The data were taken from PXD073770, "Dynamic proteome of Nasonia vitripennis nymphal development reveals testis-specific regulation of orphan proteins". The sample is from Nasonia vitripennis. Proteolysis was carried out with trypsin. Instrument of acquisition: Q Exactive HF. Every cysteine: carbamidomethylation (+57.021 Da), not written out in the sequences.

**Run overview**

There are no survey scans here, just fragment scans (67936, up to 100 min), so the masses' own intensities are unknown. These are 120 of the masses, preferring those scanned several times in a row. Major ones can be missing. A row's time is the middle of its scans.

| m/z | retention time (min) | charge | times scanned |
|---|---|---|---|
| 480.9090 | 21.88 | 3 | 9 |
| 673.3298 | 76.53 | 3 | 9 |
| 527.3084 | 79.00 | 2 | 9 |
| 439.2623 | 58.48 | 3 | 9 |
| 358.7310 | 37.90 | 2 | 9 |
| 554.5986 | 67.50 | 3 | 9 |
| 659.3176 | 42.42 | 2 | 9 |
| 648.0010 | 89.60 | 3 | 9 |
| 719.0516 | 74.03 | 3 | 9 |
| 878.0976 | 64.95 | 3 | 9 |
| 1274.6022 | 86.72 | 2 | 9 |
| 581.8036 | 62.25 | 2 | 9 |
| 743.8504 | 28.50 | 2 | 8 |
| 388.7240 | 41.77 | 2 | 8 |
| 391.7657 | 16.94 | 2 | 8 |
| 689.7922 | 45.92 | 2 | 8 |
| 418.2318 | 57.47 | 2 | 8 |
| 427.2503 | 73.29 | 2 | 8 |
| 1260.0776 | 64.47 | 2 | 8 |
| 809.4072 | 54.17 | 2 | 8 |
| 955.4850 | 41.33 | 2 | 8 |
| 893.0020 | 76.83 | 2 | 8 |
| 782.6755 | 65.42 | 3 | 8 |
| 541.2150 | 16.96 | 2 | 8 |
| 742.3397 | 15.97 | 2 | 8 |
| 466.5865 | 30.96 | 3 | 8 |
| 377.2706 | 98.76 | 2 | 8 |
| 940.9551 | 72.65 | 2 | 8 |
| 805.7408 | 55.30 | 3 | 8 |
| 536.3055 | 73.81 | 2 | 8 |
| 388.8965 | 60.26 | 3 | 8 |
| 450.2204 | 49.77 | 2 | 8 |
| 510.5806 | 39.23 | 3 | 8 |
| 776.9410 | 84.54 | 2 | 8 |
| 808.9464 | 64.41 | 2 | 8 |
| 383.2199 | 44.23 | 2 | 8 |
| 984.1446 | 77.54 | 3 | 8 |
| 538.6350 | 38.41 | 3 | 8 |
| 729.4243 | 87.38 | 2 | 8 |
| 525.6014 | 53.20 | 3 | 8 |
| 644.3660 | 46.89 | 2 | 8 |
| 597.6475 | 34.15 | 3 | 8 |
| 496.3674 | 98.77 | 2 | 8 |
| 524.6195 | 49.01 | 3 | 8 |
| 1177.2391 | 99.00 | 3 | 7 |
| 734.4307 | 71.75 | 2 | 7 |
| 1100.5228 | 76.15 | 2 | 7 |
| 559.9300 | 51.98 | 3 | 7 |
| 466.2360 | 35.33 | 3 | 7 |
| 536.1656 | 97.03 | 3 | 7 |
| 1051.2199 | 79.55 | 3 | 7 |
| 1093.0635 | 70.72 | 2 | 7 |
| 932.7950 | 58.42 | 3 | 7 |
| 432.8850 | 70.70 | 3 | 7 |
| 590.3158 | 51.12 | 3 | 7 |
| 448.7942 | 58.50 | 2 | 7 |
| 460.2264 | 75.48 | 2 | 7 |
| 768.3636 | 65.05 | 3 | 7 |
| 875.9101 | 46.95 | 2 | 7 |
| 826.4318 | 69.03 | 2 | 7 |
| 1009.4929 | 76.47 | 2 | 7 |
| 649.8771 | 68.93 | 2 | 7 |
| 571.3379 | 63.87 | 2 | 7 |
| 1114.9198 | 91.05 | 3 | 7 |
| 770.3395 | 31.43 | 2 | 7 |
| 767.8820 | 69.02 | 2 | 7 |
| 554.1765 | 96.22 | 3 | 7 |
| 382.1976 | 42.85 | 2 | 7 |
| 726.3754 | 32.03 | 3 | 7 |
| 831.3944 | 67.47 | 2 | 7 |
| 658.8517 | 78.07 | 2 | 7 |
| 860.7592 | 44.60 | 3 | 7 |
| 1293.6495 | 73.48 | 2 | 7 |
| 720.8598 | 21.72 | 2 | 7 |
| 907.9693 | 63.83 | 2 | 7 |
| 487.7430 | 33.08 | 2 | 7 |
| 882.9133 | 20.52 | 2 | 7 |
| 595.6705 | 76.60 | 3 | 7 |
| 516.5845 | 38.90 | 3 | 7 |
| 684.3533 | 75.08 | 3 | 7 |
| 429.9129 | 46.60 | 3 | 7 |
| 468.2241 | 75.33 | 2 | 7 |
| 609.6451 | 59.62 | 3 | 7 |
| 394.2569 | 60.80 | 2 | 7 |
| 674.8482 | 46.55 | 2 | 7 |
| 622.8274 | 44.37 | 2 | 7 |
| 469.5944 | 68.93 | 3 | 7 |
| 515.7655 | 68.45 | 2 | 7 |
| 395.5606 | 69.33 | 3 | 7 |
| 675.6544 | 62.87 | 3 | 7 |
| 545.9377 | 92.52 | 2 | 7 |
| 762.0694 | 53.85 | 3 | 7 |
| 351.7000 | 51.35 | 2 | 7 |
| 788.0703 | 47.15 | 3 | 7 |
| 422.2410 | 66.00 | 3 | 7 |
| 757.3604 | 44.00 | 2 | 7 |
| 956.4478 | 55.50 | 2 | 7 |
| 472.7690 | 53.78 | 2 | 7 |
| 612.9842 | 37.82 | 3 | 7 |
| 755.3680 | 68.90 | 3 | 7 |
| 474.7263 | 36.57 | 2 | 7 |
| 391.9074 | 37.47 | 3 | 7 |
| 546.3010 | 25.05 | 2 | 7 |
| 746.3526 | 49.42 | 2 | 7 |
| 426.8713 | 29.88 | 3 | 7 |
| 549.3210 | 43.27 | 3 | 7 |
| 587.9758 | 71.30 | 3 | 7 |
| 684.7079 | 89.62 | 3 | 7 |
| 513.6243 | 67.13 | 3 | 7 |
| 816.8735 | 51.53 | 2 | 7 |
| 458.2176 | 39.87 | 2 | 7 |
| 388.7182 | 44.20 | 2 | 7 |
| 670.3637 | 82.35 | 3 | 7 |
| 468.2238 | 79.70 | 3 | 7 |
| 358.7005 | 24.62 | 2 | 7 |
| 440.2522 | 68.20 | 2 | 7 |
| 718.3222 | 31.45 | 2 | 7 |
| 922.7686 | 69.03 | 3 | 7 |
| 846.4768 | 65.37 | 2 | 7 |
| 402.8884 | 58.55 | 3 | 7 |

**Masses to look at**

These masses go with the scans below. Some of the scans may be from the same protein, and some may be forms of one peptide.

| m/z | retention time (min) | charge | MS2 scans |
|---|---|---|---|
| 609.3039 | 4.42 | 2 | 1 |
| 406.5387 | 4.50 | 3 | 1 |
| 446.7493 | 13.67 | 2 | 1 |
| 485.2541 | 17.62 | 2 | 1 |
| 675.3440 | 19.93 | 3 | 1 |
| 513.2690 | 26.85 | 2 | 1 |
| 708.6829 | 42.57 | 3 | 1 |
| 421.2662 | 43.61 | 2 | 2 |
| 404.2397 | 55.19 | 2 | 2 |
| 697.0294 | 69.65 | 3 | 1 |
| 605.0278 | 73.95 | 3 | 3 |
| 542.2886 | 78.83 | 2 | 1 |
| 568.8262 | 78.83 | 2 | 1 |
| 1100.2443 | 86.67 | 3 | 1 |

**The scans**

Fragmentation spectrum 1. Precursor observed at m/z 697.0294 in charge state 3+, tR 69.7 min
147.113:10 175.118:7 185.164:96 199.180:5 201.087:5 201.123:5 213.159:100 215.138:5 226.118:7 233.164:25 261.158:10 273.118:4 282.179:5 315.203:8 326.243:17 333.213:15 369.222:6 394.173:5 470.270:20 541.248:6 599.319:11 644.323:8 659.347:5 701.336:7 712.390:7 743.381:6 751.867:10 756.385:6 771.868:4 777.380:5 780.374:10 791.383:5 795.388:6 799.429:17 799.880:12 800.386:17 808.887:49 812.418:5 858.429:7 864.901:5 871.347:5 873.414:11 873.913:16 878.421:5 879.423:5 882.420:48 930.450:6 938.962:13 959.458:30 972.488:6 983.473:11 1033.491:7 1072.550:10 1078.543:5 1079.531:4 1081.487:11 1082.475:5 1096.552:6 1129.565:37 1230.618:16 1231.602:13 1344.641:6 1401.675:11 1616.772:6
Match: IVIFGGTGNTGLCSLEHSVK [99%]
Source protein: NAD(P)-binding domain-containing protein (100113525, A0A7M7G0W5)
Ions assigned: 147.11 is y1; 185.16 is a2; 201.12 is internal SL; 213.16 is b2; 233.16 is internal IF-CO; 261.16 is internal IF; 273.12 is internal TGN; 315.20 is y3-H2O; 326.24 is b3; 333.21 is y3; 470.27 is y4; 599.32 is y5; 701.34 is y13++; 751.87 is y14++; 771.87 is y15-NH3++; 780.37 is y15++; 799.43 is y7; 799.88 is y16-H2O++; 800.39 is y16-H2O++ iso1; 808.89 is y16++; 873.41 is y17-H2O++; 873.91 is y17-NH3++; 882.42 is y17++; 930.45 is y18-NH3++; 938.96 is y18++; 959.46 is y8; 1072.55 is y9; 1129.57 is y10; 1230.62 is y11; 1401.68 is y13; 1616.77 is y16

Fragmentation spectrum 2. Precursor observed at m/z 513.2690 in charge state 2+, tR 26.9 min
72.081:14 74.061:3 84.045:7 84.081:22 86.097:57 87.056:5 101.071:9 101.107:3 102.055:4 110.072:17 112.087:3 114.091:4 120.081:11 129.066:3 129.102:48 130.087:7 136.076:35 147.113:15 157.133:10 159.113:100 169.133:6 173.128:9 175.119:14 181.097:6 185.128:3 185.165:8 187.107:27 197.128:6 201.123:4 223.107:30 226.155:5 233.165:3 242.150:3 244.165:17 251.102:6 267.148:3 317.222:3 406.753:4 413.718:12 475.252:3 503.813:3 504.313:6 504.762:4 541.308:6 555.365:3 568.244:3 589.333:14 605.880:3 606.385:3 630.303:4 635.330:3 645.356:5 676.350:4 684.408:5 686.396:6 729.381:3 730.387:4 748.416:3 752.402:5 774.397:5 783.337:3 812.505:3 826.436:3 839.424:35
Match: SVSYSNAGLK [98%]
Source protein: GH18 domain-containing protein (A0A7M7H5J4)
Ions assigned: 72.08 is V immonium; 84.08 is K-NH3 immonium; 86.10 is L/I immonium; 87.06 is N immonium; 101.07 is internal AG-CO; 101.11 is K immonium; 129.07 is internal AG; 129.10 is y1-H2O; 130.09 is y1-NH3; 136.08 is Y immonium; 147.11 is y1; 159.11 is a2; 187.11 is b2; 223.11 is internal SY-CO; 242.15 is internal AGL; 251.10 is internal SY; 317.22 is y3; 504.76 is prec-NH3++; 589.33 is y6; 752.40 is y7; 839.42 is y8

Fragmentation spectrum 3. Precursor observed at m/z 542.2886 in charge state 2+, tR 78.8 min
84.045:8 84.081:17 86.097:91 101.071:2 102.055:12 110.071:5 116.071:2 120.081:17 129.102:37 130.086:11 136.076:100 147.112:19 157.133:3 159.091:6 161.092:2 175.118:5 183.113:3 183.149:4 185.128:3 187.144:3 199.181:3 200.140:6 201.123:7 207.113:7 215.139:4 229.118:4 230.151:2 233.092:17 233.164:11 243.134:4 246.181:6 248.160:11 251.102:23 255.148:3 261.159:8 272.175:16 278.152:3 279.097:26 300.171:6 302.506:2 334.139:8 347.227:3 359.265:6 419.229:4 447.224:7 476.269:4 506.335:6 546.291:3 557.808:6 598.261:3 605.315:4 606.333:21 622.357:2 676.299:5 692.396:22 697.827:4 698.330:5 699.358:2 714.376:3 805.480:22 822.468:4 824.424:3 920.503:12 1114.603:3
Match: YDLGEFLVK [99%]
Source protein: NAD(P)-binding domain-containing protein (100113525, A0A7M7G0W5)
Ions assigned: 84.05 is E-H2O immonium; 84.08 is K-NH3 immonium; 86.10 is L/I immonium; 102.06 is E immonium; 120.08 is F immonium; 129.10 is y1-H2O; 130.09 is y1-NH3; 136.08 is Y immonium; 147.11 is y1; 201.12 is internal DL-CO; 229.12 is internal DL; 233.16 is internal FL-CO; 246.18 is y2; 251.10 is a2; 261.16 is internal FL; 279.10 is b2; 334.14 is internal GEF; 359.27 is y3; 447.22 is internal LGEF; 506.34 is y4; 692.40 is y6; 805.48 is y7; 920.50 is y8

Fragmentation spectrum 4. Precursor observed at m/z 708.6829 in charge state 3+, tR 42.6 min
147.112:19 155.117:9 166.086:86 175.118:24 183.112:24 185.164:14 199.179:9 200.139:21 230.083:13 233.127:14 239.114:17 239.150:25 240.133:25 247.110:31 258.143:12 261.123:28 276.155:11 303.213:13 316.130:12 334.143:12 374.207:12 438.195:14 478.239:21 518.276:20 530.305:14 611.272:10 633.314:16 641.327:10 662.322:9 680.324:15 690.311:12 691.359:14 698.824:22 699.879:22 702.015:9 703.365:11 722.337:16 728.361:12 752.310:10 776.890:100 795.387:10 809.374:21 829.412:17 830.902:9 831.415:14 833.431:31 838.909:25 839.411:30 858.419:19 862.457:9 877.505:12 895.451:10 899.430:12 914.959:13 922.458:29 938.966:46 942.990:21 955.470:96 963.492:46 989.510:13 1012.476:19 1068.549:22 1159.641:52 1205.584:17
Match: unknown

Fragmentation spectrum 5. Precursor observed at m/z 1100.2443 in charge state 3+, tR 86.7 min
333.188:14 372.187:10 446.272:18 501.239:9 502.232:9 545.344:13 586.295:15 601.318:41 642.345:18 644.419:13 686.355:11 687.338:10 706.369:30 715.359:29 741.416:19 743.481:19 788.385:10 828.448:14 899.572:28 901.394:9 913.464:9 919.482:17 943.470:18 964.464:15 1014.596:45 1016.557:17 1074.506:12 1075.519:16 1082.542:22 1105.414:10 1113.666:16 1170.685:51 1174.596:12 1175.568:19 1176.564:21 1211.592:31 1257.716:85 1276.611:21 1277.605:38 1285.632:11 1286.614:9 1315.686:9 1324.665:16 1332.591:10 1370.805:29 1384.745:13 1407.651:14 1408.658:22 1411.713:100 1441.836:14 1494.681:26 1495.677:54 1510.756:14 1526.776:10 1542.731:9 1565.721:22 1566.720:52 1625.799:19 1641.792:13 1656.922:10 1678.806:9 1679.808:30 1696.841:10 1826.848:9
Match: DKVEAVVGDVTNADEVSQAISGVDGVVVVLGTR picked at isotope +1 [99%]
Source protein: NAD(P)-binding domain-containing protein (100113525, A0A7M7G0W5)
Ions assigned: 333.19 is y3; 446.27 is y4; 545.34 is y5; 642.35 is b6; 644.42 is y6; 741.42 is b7; 743.48 is y7; 899.57 is y9; 913.46 is b9; 964.46 is b19++; 1014.60 is y10; 1113.67 is y11; 1170.69 is y12; 1257.72 is y13; 1370.81 is y14; 1441.84 is y15; 1542.73 is b15; 1641.79 is b16; 1656.92 is y17

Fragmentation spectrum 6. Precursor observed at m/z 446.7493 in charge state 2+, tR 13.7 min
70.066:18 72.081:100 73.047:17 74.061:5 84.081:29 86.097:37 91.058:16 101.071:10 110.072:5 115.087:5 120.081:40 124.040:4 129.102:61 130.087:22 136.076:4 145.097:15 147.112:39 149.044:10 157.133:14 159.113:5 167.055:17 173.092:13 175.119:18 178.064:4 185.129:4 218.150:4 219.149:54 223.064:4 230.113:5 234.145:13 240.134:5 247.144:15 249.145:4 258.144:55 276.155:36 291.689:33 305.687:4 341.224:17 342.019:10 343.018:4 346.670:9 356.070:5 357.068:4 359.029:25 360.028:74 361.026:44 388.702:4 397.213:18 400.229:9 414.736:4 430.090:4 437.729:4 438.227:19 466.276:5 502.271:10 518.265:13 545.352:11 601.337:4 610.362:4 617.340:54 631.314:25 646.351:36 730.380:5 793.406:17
Match: VFVRDEK [95%]
Source protein: NAD(P)-binding domain-containing protein (100113525, A0A7M7G0W5)
Ions assigned: 72.08 is V immonium; 84.08 is K-NH3 immonium; 120.08 is F immonium; 129.10 is y1-H2O; 130.09 is y1-NH3; 147.11 is y1; 219.15 is a2; 247.14 is b2; 258.14 is y2-H2O; 276.16 is y2; 388.70 is y6-NH3++; 397.21 is y6++; 617.34 is b5; 646.35 is y5

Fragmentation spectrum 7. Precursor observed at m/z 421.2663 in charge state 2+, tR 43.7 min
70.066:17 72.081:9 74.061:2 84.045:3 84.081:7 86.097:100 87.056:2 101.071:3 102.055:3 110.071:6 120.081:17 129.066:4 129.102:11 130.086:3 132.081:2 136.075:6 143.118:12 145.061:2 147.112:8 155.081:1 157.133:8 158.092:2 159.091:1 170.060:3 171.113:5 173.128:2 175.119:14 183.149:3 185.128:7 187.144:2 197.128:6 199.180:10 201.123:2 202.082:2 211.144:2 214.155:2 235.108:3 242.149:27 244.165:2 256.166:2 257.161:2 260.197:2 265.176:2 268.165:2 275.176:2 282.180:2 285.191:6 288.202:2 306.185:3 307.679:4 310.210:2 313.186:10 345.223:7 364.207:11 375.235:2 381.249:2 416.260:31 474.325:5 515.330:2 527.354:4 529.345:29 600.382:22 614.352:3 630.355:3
Match: AGLAIAAVR [99%]
Source protein: Small ubiquitin-related modifier (100113961, A0A7M7G4Z4)
Ions assigned: 72.08 is V immonium; 86.10 is L/I immonium; 101.07 is a2; 129.07 is b2; 143.12 is internal GL-CO; 157.13 is internal LA-CO; 158.09 is y1-NH3; 171.11 is internal GL; 175.12 is y1; 185.13 is internal LA; 214.16 is a3; 242.15 is b3; 256.17 is internal AIA; 257.16 is y2-NH3; 265.18 is y5++; 285.19 is a4; 313.19 is b4; 345.22 is y3; 416.26 is y4; 529.35 is y5; 600.38 is y6

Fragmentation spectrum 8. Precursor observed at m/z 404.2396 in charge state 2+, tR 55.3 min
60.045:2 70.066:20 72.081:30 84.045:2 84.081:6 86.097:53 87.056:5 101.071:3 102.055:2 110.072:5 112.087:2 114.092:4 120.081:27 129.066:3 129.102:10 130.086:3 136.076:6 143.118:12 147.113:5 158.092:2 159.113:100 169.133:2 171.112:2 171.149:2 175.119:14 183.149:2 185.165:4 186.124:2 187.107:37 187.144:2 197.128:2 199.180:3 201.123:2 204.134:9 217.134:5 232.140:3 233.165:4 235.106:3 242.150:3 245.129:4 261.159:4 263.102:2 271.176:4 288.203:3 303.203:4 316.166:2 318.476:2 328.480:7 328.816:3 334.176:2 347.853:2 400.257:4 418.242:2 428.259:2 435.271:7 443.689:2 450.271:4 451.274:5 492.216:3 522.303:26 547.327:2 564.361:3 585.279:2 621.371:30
Match: SVVSFLR [99%]
Source protein: GH18 domain-containing protein (A0A7M7H5J4)
Ions assigned: 60.05 is a1; 72.08 is V immonium; 86.10 is L/I immonium; 112.09 is R-NH3 immonium; 120.08 is F immonium; 158.09 is y1-NH3; 159.11 is a2; 175.12 is y1; 187.11 is b2; 233.17 is internal FL-CO; 235.11 is internal SF; 261.16 is internal FL; 271.18 is y2-NH3; 288.20 is y2; 316.17 is internal VSF-H2O; 334.18 is internal VSF; 418.24 is y3-NH3; 435.27 is y3; 522.30 is y4; 621.37 is y5

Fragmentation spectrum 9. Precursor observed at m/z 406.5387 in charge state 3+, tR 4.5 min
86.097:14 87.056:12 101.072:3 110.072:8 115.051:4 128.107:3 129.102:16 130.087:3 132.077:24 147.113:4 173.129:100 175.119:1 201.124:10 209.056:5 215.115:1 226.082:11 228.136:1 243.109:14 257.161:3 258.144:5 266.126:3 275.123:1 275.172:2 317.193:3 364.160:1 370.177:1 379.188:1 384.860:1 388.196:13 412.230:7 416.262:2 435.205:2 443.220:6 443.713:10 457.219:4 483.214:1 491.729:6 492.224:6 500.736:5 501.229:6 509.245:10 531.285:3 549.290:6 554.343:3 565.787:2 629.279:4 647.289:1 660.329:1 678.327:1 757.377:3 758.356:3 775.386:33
Match: SLNQPEHHQK [99%]
Source protein: NAD(P)-binding domain-containing protein (100113525, A0A7M7G0W5)
Ions assigned: 86.10 is L/I immonium; 87.06 is N immonium; 101.07 is Q immonium; 110.07 is H immonium; 129.10 is y1-H2O; 130.09 is y1-NH3; 147.11 is y1; 173.13 is a2; 201.12 is b2; 215.12 is internal NQ-CO; 228.14 is internal LN; 243.11 is internal NQ; 257.16 is y2-H2O; 258.14 is y2-NH3; 266.13 is internal HQ; 275.12 is internal HH; 275.17 is y2; 364.16 is internal PEH; 379.19 is y6-H2O++; 388.20 is y6++; 412.23 is y3; 443.22 is b4; 443.71 is y7-NH3++; 500.74 is y8-NH3++; 509.25 is y8++; 549.29 is y4; 565.79 is y9++; 629.28 is internal PEHHQ; 660.33 is y5-H2O; 678.33 is y5; 757.38 is y6-H2O; 758.36 is y6-NH3; 775.39 is y6

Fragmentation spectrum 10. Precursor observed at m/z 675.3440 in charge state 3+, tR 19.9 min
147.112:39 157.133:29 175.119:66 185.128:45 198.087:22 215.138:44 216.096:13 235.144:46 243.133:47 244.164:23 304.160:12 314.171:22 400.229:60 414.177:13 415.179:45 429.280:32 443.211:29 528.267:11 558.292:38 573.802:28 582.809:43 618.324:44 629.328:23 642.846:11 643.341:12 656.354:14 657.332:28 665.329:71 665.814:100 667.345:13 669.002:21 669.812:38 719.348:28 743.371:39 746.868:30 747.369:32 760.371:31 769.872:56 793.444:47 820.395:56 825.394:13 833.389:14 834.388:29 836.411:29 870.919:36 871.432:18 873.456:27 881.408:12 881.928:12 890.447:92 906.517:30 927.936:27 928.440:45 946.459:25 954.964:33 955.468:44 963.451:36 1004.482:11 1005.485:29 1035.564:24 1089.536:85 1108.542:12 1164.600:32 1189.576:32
Match: IETSVHTVSDKTEYEKR picked at isotope +2 [80%]
Source protein: Lipid droplet-regulating VLDL assembly factor AUP1 (100117916, A0A7M7G3X6), if the peptide is right
Ions assigned: 175.12 is y1; 215.14 is a2; 243.13 is b2; 667.35 is b6; 669.00 is prec-NH3+++; 746.87 is y12++; 747.37 is y12++ iso1; 825.39 is y6; 881.93 is y15-NH3++; 890.45 is y15++; 946.46 is y16-NH3++; 954.96 is y16++; 955.47 is y16++ iso1

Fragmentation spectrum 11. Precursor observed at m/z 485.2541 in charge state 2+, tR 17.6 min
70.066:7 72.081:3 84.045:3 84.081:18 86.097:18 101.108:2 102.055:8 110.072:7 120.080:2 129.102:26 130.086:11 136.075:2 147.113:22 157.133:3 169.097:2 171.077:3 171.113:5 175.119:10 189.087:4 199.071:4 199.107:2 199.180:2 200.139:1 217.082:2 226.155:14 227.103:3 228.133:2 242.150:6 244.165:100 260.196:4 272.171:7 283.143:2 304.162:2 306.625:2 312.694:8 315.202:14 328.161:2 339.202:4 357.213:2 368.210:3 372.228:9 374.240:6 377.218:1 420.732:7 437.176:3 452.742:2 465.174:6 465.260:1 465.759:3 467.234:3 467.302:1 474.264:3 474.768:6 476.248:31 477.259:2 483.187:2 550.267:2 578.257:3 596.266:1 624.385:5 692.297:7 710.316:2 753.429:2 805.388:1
Match: ESEHINLK [99%]
Source protein: Small ubiquitin-related modifier (100113961, A0A7M7G4Z4)
Ions assigned: 84.05 is E-H2O immonium; 84.08 is K-NH3 immonium; 86.10 is L/I immonium; 101.11 is K immonium; 102.06 is a1; 110.07 is H immonium; 129.10 is y1-H2O; 130.09 is y1-NH3; 147.11 is y1; 189.09 is a2; 199.07 is b2-H2O; 200.14 is internal IN-CO; 217.08 is b2; 228.13 is internal IN; 244.17 is y4++; 260.20 is y2; 312.69 is y5++; 357.21 is y3-NH3; 368.21 is y6-H2O++; 374.24 is y3; 377.22 is y6++; 420.73 is y7++; 465.17 is b4-H2O; 476.25 is prec-H2O++; 483.19 is b4; 578.26 is b5-H2O; 596.27 is b5; 624.39 is y5; 692.30 is b6-H2O; 710.32 is b6; 753.43 is y6; 805.39 is b7-H2O

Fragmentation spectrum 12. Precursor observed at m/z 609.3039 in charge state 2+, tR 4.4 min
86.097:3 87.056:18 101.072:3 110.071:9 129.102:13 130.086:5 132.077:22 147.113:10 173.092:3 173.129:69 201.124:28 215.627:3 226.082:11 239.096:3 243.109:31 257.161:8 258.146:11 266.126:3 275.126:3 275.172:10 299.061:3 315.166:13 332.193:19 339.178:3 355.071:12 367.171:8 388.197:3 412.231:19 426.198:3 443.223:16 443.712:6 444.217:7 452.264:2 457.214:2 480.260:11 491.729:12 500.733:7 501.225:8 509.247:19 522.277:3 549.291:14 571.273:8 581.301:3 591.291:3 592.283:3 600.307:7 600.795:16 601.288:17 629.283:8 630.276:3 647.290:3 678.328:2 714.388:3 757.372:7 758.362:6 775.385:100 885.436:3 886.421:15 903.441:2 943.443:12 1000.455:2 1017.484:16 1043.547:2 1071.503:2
The same neutral mass as scan 9, in a different charge state and at about the same time. Recurring here: scan 9's y1, y2, y3, y4, y5, y6, y6++ and y8++.
Match: SLNQPEHHQK [99%]
Source protein: NAD(P)-binding domain-containing protein (100113525, A0A7M7G0W5)
Ions assigned: 86.10 is L/I immonium; 87.06 is N immonium; 101.07 is Q immonium; 110.07 is H immonium; 129.10 is y1-H2O; 130.09 is y1-NH3; 147.11 is y1; 173.13 is a2; 201.12 is b2; 243.11 is internal NQ; 257.16 is y2-H2O; 258.15 is y2-NH3; 266.13 is internal HQ; 275.13 is internal HH; 275.17 is y2; 315.17 is b3; 388.20 is y6++; 412.23 is y3; 426.20 is b4-NH3; 443.22 is b4; 443.71 is y7-NH3++; 500.73 is y8-NH3++; 509.25 is y8++; 549.29 is y4; 600.31 is prec-H2O++; 600.80 is prec-NH3++; 629.28 is internal PEHHQ; 678.33 is y5; 757.37 is y6-H2O; 758.36 is y6-NH3; 775.39 is y6; 885.44 is y7-H2O; 886.42 is y7-NH3; 903.44 is y7; 943.44 is b8; 1000.46 is y8-NH3; 1017.48 is y8; 1071.50 is b9

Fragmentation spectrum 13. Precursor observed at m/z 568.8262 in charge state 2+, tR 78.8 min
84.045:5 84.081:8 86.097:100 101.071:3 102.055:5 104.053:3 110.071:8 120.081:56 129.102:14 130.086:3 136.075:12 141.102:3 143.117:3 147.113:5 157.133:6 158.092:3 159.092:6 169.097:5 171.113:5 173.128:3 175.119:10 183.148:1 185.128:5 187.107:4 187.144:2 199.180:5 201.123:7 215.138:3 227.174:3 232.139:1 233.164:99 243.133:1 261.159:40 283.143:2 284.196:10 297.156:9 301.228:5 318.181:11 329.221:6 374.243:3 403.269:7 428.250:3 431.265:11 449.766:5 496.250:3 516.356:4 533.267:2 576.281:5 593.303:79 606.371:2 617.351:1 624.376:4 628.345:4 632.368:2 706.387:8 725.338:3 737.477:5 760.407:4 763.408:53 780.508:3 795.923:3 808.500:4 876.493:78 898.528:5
Match: FILGLPTYGR [99%]
Source protein: GH18 domain-containing protein (A0A7M7H5J4)
Ions assigned: 86.10 is L/I immonium; 120.08 is F immonium; 136.08 is Y immonium; 143.12 is internal LG-CO; 158.09 is y1-NH3; 171.11 is internal LG; 175.12 is y1; 199.18 is internal IL-CO; 227.17 is internal IL; 232.14 is y2; 233.16 is a2; 261.16 is b2; 284.20 is internal ILG; 297.16 is y5++; 374.24 is b3; 403.27 is a4; 431.27 is b4; 496.25 is y4; 576.28 is y5-NH3; 593.30 is y5; 706.39 is y6; 763.41 is y7; 876.49 is y8

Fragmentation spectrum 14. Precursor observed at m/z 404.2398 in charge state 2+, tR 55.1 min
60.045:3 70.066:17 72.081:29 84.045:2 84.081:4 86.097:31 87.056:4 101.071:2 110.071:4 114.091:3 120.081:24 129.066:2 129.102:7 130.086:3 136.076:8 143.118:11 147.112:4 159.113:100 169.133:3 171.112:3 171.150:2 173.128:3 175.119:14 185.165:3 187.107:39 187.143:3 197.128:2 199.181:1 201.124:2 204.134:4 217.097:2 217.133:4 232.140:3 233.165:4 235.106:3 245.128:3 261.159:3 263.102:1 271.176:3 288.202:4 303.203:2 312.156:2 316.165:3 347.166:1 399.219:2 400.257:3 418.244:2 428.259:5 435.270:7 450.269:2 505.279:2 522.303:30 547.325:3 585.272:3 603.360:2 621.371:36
Same precursor as scan 8 and at about the same time. The peaks in common include that scan's b2, y1, y2, y3, y4 and y5.
Match: SVVSFLR [99%]
Source protein: GH18 domain-containing protein (A0A7M7H5J4)
Ions assigned: 60.05 is a1; 72.08 is V immonium; 86.10 is L/I immonium; 120.08 is F immonium; 159.11 is a2; 175.12 is y1; 187.11 is b2; 217.10 is internal SF-H2O; 233.17 is internal FL-CO; 235.11 is internal SF; 261.16 is internal FL; 271.18 is y2-NH3; 288.20 is y2; 418.24 is y3-NH3; 435.27 is y3; 505.28 is y4-NH3; 522.30 is y4; 603.36 is y5-H2O; 621.37 is y5

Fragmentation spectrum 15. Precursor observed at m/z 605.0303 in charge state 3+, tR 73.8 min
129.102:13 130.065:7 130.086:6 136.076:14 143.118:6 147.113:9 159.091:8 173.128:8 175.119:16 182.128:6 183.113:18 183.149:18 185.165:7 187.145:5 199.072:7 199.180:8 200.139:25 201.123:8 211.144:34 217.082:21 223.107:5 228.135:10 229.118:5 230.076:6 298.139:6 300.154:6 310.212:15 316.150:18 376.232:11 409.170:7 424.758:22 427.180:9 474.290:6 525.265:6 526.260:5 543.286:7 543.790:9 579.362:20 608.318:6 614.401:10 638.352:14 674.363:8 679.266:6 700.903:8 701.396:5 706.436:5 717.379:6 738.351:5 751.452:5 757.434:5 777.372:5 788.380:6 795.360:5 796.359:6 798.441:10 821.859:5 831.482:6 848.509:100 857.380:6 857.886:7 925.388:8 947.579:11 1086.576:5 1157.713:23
Match: QVSEVLPLVPHNVILR [99%]
Source protein: Lipid droplet-regulating VLDL assembly factor AUP1 (100117916, A0A7M7G3X6)
Ions assigned: 175.12 is y1; 183.15 is internal LP-CO; 199.07 is internal SE-H2O; 200.14 is a2; 201.12 is internal EV-CO; 211.14 is internal LP; 217.08 is internal SE; 228.14 is b2; 229.12 is internal EV; 298.14 is b3-NH3; 310.21 is internal VLP; 316.15 is internal VSE; 376.23 is y6++; 424.76 is y7++; 427.18 is b4-NH3; 474.29 is y8++; 525.27 is b5-H2O; 579.36 is y10++; 614.40 is y5; 638.35 is b6-H2O; 751.45 is y6; 831.48 is y7-NH3; 848.51 is y7; 947.58 is y8; 1157.71 is y10

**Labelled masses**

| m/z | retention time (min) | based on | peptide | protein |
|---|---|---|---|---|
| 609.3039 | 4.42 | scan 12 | SLNQPEHHQK | NAD(P)-binding domain-containing protein (A0A7M7G0W5) |
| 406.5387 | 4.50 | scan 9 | SLNQPEHHQK | NAD(P)-binding domain-containing protein (A0A7M7G0W5) |
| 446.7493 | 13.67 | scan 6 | VFVRDEK | NAD(P)-binding domain-containing protein (A0A7M7G0W5) |
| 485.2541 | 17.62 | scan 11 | ESEHINLK | Small ubiquitin-related modifier (A0A7M7G4Z4) |
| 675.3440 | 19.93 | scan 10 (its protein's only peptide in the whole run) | IETSVHTVSDKTEYEKR picked at isotope +2 (uncertain) | Lipid droplet-regulating VLDL assembly factor AUP1 (A0A7M7G3X6), if the peptide is right (rests on one peptide) |
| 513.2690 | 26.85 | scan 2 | SVSYSNAGLK | GH18 domain-containing protein (A0A7M7H5J4) |
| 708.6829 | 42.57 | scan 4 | not assigned | - |
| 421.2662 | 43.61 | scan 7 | AGLAIAAVR | Small ubiquitin-related modifier (A0A7M7G4Z4) |
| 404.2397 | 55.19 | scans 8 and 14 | SVVSFLR | GH18 domain-containing protein (A0A7M7H5J4) |
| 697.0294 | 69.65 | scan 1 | IVIFGGTGNTGLCSLEHSVK | NAD(P)-binding domain-containing protein (A0A7M7G0W5) |
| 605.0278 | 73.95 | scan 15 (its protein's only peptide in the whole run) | QVSEVLPLVPHNVILR | Lipid droplet-regulating VLDL assembly factor AUP1 (A0A7M7G3X6) (rests on one peptide) |
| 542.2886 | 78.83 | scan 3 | YDLGEFLVK | NAD(P)-binding domain-containing protein (A0A7M7G0W5) |
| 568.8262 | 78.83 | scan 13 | FILGLPTYGR | GH18 domain-containing protein (A0A7M7H5J4) |
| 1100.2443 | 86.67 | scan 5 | DKVEAVVGDVTNADEVSQAISGVDGVVVVLGTR picked at isotope +1 | NAD(P)-binding domain-containing protein (A0A7M7G0W5) |

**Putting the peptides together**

- Scans 1, 3, 5, 6, 9 and 12: 5 peptides of NAD(P)-binding domain-containing protein (100113525, A0A7M7G0W5). These scans cover residues 4-23, 30-36, 44-76 and 175-193 of its 202 residues.
- Scans 2, 8, 13 and 14: 3 peptides of GH18 domain-containing protein (A0A7M7H5J4). These scans cover residues 19-28, 143-149 and 263-272 of its 438 residues.
- Scans 7 and 11: 2 peptides of Small ubiquitin-related modifier (100113961, A0A7M7G4Z4). These scans cover residues 10-17 and 47-55 of its 91 residues.